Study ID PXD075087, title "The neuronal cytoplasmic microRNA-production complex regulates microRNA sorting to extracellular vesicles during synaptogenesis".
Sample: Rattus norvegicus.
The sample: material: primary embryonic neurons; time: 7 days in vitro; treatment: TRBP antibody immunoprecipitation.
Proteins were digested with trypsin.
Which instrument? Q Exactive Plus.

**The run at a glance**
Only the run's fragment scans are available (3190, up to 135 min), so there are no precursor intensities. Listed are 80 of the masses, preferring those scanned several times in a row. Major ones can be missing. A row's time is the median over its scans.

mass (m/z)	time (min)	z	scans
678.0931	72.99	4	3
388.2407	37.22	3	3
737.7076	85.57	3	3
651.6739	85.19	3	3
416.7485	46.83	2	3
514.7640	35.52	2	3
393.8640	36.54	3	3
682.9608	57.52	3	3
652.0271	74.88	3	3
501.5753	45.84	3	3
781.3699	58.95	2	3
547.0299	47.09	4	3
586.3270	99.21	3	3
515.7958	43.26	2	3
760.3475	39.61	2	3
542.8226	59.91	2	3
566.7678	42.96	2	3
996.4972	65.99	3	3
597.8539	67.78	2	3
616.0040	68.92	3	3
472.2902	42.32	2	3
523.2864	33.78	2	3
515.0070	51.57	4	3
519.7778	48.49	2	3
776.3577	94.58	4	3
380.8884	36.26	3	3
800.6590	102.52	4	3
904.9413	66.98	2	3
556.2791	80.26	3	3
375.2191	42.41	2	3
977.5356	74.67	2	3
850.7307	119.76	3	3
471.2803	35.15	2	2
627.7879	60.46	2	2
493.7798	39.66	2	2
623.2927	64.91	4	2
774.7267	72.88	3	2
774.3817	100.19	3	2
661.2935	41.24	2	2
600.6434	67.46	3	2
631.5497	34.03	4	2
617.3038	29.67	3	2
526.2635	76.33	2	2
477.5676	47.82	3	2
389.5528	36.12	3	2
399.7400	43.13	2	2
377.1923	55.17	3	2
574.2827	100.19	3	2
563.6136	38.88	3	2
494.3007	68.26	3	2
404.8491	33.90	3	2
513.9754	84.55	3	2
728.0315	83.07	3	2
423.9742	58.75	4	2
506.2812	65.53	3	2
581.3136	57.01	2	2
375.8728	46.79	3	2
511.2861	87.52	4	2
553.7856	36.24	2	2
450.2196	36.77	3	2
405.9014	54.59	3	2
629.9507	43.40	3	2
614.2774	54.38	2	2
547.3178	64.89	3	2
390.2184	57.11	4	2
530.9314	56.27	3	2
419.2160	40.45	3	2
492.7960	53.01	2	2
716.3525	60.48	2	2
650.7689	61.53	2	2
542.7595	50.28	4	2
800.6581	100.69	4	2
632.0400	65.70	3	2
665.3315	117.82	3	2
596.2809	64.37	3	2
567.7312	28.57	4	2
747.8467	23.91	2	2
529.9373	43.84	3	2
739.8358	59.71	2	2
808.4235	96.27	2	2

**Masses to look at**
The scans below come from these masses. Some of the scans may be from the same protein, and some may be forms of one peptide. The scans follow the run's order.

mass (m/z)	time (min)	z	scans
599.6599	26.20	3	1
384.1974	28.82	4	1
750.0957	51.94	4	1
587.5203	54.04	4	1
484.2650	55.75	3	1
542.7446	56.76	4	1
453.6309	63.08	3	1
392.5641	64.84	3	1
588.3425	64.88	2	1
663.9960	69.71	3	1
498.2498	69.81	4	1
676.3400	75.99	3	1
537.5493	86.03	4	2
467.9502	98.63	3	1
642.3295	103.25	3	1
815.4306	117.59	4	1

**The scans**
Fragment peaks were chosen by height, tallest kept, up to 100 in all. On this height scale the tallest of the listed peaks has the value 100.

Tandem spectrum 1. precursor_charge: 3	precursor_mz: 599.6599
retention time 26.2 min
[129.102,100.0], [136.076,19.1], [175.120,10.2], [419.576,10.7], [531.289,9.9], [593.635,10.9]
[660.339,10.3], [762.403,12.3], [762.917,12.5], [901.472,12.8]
Possible peptides:
  GSKPGKNVQLQENEIR (prob. 0.90)
Ion assignments: {"175.120": "y1", "531.289": "y4", "660.339": "y5", "901.472": "y7", "762.917": "y13++"}

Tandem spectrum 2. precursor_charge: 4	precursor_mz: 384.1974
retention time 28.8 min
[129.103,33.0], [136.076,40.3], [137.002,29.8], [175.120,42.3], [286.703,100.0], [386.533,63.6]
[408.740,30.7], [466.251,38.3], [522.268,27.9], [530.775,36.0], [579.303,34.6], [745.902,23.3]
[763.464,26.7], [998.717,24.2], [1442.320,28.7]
Possible peptides:
  NYVPEDEDLKRR (prob. 0.99)
Ion assignments: {"175.120": "y1", "286.703": "y4++", "408.740": "y6++", "466.251": "y7++", "530.775": "y8++", "579.303": "y9++", "386.533": "y9+++", "522.268": "y8-NH3++", "136.076": "immonium Y"}

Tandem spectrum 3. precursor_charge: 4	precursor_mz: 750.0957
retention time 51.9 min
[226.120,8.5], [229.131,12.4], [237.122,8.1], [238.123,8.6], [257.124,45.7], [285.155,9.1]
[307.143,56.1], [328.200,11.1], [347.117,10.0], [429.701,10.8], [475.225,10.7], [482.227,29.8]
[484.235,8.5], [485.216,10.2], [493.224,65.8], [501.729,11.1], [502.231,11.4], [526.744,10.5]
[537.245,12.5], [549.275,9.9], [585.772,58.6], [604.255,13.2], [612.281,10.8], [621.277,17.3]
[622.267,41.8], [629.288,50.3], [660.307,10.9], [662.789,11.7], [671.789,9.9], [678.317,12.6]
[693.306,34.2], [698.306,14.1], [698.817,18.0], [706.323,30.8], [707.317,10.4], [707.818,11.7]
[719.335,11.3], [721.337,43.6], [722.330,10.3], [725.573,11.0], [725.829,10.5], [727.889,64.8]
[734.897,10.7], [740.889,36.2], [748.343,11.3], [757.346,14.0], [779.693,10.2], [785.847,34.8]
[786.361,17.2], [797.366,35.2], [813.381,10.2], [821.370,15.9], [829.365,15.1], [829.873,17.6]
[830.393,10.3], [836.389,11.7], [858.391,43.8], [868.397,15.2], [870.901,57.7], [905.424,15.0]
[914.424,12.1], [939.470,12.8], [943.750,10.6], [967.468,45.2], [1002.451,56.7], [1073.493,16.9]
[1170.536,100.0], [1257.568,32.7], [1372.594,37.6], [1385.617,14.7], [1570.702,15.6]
Possible peptides:
  VAGGASGSSRHPSMETLDSPAGSHVEWC[Carbamidomethyl]K (prob. 0.99)
Ion assignments: {"307.143": "y2", "493.224": "y3", "622.267": "y4", "721.337": "y5", "858.391": "y6", "429.701": "y6++", "1002.451": "y8", "501.729": "y8++", "1073.493": "y9", "537.245": "y9++", "1170.536": "y10", "585.772": "y10++", "1257.568": "y11", "629.288": "y11++", "1372.594": "y12", "1385.617": "y26++", "285.155": "b4", "967.468": "b11", "484.235": "b11++", "706.323": "b15++", "813.381": "b17++", "870.901": "b18++", "914.424": "b19++", "604.255": "y4-H2O", "748.343": "b16-NH3++", "905.424": "b19-H2O++", "939.470": "a11", "226.120": "internal PAG", "257.124": "internal AGGA", "347.117": "internal WC[Carbamidomethyl]", "475.225": "internal METL", "549.275": "internal PAGSHV", "502.231": "y8++ iso1"}

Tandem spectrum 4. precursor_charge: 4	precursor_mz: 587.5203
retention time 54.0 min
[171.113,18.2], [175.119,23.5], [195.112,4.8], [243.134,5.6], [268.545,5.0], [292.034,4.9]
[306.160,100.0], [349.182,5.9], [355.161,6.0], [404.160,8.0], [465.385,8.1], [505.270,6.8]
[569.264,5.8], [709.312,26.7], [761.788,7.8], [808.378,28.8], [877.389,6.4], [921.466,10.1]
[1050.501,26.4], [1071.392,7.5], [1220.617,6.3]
Possible peptides:
  IGAQSHGDNSC[Carbamidomethyl]GIEIVC[Carbamidomethyl]KDMR (prob. 0.90)
Ion assignments: {"175.119": "y1", "306.160": "y2", "709.312": "y5", "355.161": "y5++", "808.378": "y6", "921.466": "y7", "1050.501": "y8", "1220.617": "y10", "877.389": "y15++", "171.113": "b2", "404.160": "y3-NH3", "243.134": "internal IE"}

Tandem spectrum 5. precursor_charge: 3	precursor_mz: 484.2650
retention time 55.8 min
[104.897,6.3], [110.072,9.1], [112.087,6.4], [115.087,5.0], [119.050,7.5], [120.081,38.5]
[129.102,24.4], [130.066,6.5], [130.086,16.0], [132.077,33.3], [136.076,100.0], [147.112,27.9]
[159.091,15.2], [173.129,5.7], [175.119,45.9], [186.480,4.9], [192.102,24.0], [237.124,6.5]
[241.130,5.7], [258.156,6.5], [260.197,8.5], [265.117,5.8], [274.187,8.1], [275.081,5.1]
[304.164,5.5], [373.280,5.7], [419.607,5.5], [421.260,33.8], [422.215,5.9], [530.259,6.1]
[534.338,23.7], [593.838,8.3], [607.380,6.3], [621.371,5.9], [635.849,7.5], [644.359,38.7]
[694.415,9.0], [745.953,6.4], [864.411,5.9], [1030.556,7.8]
Possible peptides:
  YTRPPNTSLFVR (prob. 0.99)
Ion assignments: {"175.119": "y1", "274.187": "y2", "421.260": "y3", "534.338": "y4", "621.371": "y5", "1030.556": "y9", "593.838": "y10++", "644.359": "y11++", "265.117": "b2", "635.849": "y11-NH3++", "237.124": "a2", "258.156": "internal TR", "112.087": "immonium R-NH3", "120.081": "immonium F", "136.076": "immonium Y"}

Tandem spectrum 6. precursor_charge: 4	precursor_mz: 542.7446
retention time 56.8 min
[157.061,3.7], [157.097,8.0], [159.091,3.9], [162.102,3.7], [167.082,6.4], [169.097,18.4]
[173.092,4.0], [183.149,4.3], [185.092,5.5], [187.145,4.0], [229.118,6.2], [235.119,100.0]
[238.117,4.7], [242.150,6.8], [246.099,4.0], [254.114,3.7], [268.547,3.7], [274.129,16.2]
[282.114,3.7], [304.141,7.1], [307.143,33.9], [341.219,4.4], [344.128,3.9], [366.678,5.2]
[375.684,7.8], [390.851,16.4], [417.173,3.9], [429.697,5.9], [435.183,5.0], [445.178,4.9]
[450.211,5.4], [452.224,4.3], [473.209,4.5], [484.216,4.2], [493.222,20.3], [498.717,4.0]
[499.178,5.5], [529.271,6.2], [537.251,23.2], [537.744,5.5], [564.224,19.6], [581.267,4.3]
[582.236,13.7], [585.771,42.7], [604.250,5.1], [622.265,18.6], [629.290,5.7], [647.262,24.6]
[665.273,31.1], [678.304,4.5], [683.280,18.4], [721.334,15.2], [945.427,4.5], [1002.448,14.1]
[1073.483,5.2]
Compared with scan 3, the neutral mass is about 829.40 Da lighter. Shared peaks include that scan's y4, y5, y6++, y8, y9, y9++, y10++ and y11++.
Possible peptides:
  HPSMETLDSPAGSHVEWC[Carbamidomethyl]K (prob. 0.99)
Ion assignments: {"307.143": "y2", "493.222": "y3", "622.265": "y4", "721.334": "y5", "429.697": "y6++", "945.427": "y7", "1002.448": "y8", "1073.483": "y9", "537.251": "y9++", "585.771": "y10++", "390.851": "y10+++", "629.290": "y11++", "484.216": "y17++++", "235.119": "b2", "582.236": "b5", "683.280": "b6", "604.250": "y4-H2O", "304.141": "b3-H2O", "435.183": "b4-H2O", "564.224": "b5-H2O", "665.273": "b6-H2O", "157.097": "internal PS-CO", "167.082": "internal PS-H2O", "169.097": "internal PA", "185.092": "internal PS", "229.118": "internal LD", "445.178": "internal PSME", "450.211": "internal PAGSH", "159.091": "immonium W"}

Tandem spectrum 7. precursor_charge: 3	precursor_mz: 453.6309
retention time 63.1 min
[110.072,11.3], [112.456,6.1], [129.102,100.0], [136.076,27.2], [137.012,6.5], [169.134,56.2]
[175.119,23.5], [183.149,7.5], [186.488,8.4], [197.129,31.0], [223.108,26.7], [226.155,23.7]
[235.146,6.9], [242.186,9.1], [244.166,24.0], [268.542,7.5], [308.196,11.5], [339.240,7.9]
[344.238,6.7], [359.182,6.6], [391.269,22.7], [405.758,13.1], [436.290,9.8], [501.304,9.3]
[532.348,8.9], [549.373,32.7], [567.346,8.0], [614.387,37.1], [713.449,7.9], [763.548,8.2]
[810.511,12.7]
Possible peptides:
  KLPPLPVIEKPK (prob. 0.99)
Ion assignments: {"244.166": "y2", "501.304": "y4", "614.387": "y5", "713.449": "y6", "810.511": "y7", "405.758": "y7++", "242.186": "b2", "339.240": "b3", "436.290": "b4", "549.373": "b5", "129.102": "y1-H2O", "226.155": "y2-H2O", "532.348": "b5-NH3", "308.196": "internal LPP", "567.346": "internal PVIEK"}

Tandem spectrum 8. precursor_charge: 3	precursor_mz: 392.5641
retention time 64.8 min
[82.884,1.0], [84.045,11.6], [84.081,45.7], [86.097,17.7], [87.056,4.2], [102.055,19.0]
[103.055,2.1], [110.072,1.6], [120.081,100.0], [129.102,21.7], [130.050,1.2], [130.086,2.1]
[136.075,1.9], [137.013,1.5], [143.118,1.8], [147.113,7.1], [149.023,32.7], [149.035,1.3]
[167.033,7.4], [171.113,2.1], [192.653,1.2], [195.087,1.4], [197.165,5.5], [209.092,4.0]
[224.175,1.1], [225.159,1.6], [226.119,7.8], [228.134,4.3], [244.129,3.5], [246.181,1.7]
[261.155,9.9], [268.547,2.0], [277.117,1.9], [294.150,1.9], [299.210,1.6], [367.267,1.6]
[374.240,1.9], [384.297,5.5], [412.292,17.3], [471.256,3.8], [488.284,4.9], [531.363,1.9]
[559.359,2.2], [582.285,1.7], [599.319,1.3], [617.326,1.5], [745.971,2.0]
Possible peptides:
  KLGIFENLNK (prob. 0.99)
Ion assignments: {"147.113": "y1", "261.155": "y2", "374.240": "y3", "488.284": "y4", "617.326": "y5", "299.210": "b3", "412.292": "b4", "559.359": "b5", "129.102": "y1-H2O", "130.086": "y1-NH3", "244.129": "y2-NH3", "471.256": "y4-NH3", "599.319": "y5-H2O", "224.175": "b2-H2O", "225.159": "b2-NH3", "384.297": "a4", "531.363": "a5", "143.118": "internal LG-CO", "171.113": "internal LG", "228.134": "internal NL", "277.117": "internal FE", "84.045": "immonium E-H2O", "84.081": "immonium K-NH3", "86.097": "immonium L/I", "87.056": "immonium N", "102.055": "immonium E", "120.081": "immonium F"}

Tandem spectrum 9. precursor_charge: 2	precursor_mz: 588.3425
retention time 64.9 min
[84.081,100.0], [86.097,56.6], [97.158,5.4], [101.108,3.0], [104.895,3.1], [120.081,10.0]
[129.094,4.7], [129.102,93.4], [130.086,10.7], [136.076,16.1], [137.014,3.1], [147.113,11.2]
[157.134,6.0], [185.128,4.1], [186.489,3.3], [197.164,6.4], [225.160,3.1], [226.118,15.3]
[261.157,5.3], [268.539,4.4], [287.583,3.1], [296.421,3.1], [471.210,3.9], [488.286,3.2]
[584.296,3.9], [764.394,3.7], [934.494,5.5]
Same neutral mass as scan 8, at another charge and at about the same time. The peaks in common include scan 8's y1, y2 and y4.
Possible peptides:
  KLGIFENLNK (prob. 0.99)
Ion assignments: {"147.113": "y1", "261.157": "y2", "488.286": "y4", "764.394": "y6", "934.494": "y8", "129.102": "y1-H2O", "130.086": "y1-NH3", "225.160": "b2-NH3", "101.108": "a1", "84.081": "immonium K-NH3", "86.097": "immonium L/I", "120.081": "immonium F"}

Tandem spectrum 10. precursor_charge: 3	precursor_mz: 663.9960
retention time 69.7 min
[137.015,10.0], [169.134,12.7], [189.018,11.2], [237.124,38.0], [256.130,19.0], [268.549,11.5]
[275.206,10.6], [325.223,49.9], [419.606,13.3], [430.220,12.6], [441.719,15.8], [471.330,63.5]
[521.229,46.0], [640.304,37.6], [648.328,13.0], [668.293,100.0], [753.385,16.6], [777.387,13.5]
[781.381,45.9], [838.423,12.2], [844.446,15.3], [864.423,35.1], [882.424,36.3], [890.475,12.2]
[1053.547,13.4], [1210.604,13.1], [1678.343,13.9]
Possible peptides:
  RGFC[Carbamidomethyl]FITYTDEEPVKK (prob. 0.90)
Ion assignments: {"275.206": "y2", "471.330": "y4", "844.446": "y7", "521.229": "b4", "668.293": "b5", "781.381": "b6", "882.424": "b7", "441.719": "b7++", "864.423": "b7-H2O", "640.304": "a5", "753.385": "a6", "325.223": "internal PVK"}

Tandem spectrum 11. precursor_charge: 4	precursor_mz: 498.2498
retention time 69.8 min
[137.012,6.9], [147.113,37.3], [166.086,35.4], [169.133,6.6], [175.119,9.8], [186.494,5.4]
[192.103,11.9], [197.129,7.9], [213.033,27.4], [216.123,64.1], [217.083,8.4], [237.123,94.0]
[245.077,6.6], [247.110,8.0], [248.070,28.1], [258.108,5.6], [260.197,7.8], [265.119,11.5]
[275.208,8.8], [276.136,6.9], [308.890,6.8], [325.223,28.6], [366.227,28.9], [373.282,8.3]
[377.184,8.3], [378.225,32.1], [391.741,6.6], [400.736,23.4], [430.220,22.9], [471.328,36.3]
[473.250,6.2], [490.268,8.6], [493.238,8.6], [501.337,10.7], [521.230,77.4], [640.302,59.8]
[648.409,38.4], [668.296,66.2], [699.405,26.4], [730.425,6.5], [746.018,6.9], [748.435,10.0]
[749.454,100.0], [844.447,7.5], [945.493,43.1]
Same neutral mass as scan 10, in a different charge state and at about the same time. Recurring here: scan 10's b4, b5, y2, y4 and y7.
Possible peptides:
  RGFC[Carbamidomethyl]FITYTDEEPVKK (prob. 0.90)
Ion assignments: {"147.113": "y1", "275.208": "y2", "471.328": "y4", "844.447": "y7", "945.493": "y8", "473.250": "y8++", "521.230": "b4", "668.296": "b5", "493.238": "a4", "640.302": "a5", "325.223": "internal PVK"}
Probably co-isolated: SC[Carbamidomethyl]TFQLLK, 2+, precursor 498.76. Ions: b2 248.070, y2 260.197, y3 373.282, y4 501.337, y5 648.409, y6 749.454

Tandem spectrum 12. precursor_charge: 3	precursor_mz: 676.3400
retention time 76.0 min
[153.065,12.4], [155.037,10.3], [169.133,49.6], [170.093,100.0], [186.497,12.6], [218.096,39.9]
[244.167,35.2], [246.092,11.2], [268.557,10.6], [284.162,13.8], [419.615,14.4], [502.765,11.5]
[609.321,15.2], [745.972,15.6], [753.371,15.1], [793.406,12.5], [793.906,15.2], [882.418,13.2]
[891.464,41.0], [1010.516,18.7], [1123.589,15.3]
Possible peptides:
  NMPVSFEVIKESGPPHMK (prob. 0.90)
Ion assignments: {"609.321": "y5", "753.371": "y7", "882.418": "y8", "1010.516": "y9", "1123.589": "y10", "793.406": "y14++", "891.464": "y16++", "246.092": "b2", "218.096": "a2", "284.162": "internal PVS", "793.906": "y14++ iso1"}

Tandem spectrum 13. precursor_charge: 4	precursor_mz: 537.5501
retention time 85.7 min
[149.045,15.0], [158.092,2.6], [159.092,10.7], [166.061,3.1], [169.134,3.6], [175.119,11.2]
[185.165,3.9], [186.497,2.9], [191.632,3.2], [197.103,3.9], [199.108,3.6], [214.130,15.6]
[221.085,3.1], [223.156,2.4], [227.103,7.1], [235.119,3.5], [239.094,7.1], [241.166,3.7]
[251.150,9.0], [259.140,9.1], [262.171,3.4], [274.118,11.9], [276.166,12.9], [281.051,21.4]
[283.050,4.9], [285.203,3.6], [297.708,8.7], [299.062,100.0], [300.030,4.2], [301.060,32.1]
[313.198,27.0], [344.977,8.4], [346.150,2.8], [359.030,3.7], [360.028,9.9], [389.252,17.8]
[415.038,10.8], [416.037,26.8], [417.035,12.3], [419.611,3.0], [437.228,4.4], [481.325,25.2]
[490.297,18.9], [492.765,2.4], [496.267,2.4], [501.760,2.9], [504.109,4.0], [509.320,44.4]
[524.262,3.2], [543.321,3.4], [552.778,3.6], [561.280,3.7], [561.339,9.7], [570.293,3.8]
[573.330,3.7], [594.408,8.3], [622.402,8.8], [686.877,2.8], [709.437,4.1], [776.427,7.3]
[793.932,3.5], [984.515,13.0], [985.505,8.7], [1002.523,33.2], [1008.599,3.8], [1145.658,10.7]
Possible peptides:
  GRVPVLSWIHPESQATITR (prob. 0.99)
Ion assignments: {"175.119": "y1", "276.166": "y2", "389.252": "y3", "490.297": "y4", "561.339": "y5", "776.427": "y7", "1002.523": "y9", "501.760": "y9++", "570.293": "y10++", "214.130": "b2", "313.198": "b3", "509.320": "b5", "622.402": "b6", "709.437": "b7", "1008.599": "b9", "1145.658": "b10", "573.330": "b10++", "793.932": "b14++", "158.092": "y1-NH3", "259.140": "y2-NH3", "543.321": "y5-H2O", "984.515": "y9-H2O", "985.505": "y9-NH3", "492.765": "y9-H2O++", "197.103": "b2-NH3", "285.203": "a3", "481.325": "a5", "594.408": "a6", "199.108": "internal PE-CO", "223.156": "internal IH-CO", "227.103": "internal PE", "235.119": "internal HP", "251.150": "internal IH", "274.118": "internal SW", "437.228": "internal WIH", "524.262": "internal SWIH", "159.092": "immonium W"}

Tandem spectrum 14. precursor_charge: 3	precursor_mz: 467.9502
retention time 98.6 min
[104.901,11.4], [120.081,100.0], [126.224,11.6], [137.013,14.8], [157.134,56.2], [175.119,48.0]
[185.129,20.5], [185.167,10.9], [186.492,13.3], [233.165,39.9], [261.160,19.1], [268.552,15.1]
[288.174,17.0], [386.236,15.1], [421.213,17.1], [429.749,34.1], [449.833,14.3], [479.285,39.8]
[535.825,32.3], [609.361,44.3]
Possible peptides:
  LAFLVSPVPFRR (prob. 0.99)
Ion assignments: {"175.119": "y1", "288.174": "y4++", "386.236": "y6++", "429.749": "y7++", "479.285": "y8++", "535.825": "y9++", "609.361": "y10++", "185.129": "b2", "157.134": "a2", "233.165": "internal FL-CO", "261.160": "internal FL", "120.081": "immonium F"}

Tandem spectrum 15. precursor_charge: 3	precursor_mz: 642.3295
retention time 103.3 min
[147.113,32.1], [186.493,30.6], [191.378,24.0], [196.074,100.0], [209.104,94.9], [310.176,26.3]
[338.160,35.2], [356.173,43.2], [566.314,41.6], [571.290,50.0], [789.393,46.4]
Possible peptides:
  HAFPLSNGQALFAFNYK (prob. 0.90)
Ion assignments: {"147.113": "y1", "310.176": "y2", "571.290": "y4", "789.393": "y6", "209.104": "b2", "356.173": "b3", "566.314": "b5", "338.160": "b3-H2O"}

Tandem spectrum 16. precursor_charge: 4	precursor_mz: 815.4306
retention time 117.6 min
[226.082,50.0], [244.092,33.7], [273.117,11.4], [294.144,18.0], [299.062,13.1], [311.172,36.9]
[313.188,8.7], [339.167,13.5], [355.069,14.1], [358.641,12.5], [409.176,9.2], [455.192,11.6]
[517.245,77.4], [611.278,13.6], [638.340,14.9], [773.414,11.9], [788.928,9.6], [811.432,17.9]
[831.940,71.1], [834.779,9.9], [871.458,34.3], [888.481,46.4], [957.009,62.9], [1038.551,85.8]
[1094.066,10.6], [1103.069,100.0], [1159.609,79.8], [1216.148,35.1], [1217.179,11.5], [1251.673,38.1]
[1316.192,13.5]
Possible peptides:
  ENISNAQALLEYHLSYLQEVEQLRLER (prob. 0.90)
Ion assignments: {"831.940": "y13++", "888.481": "y14++", "957.009": "y15++", "638.340": "y15+++", "1038.551": "y16++", "1103.069": "y17++", "1159.609": "y18++", "773.414": "y18+++", "1216.148": "y19++", "1251.673": "y20++", "834.779": "y20+++", "244.092": "b2", "1094.066": "y17-H2O++", "226.082": "b2-H2O", "339.167": "b3-H2O", "611.278": "b6-H2O", "273.117": "internal SNA", "313.188": "internal QAL"}

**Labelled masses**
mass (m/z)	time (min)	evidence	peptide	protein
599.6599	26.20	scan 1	GSKPGKNVQLQENEIR	Ppp1cc
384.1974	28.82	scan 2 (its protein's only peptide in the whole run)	NYVPEDEDLKRR	Ccdc12 (rests on one peptide)
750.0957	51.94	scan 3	VAGGASGSSRHPSMETLDSPAGSHVEWC[Carbamidomethyl]K	Mtmr1
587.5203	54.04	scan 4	IGAQSHGDNSC[Carbamidomethyl]GIEIVC[Carbamidomethyl]KDMR	Mtmr1
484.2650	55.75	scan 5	YTRPPNTSLFVR	a variant or close relative of Srsf10
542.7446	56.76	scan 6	HPSMETLDSPAGSHVEWC[Carbamidomethyl]K	Mtmr1
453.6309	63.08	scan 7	KLPPLPVIEKPK	Stau2
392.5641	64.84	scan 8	KLGIFENLNK	Mtmr1
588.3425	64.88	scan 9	KLGIFENLNK	Mtmr1
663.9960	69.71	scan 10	RGFC[Carbamidomethyl]FITYTDEEPVKK	Hnrnpdl
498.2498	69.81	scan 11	RGFC[Carbamidomethyl]FITYTDEEPVKK	Hnrnpdl
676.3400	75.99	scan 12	NMPVSFEVIKESGPPHMK	Stau2
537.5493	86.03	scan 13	GRVPVLSWIHPESQATITR	Mtmr1
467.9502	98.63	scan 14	LAFLVSPVPFRR	Sorbs2
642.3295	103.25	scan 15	HAFPLSNGQALFAFNYK	Mtmr1
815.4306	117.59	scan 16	ENISNAQALLEYHLSYLQEVEQLRLER	Fxr2

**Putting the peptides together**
- Scans 3, 4, 6, 8, 9, 13 and 15: 6 peptides of phosphatidylinositol-3,5-bisphosphate 3-phosphatase (Mtmr1, A0A8I5Y1D5). These scans cover residues 30-58, 184-204, 217-243 and 310-328 of its 689 residues.
- Scans 7 and 12: 2 peptides of Double-stranded RNA-binding protein Staufen homolog 2 (Stau2, Q68SB1). These scans cover residues 220-237 and 274-285 of its 571 residues.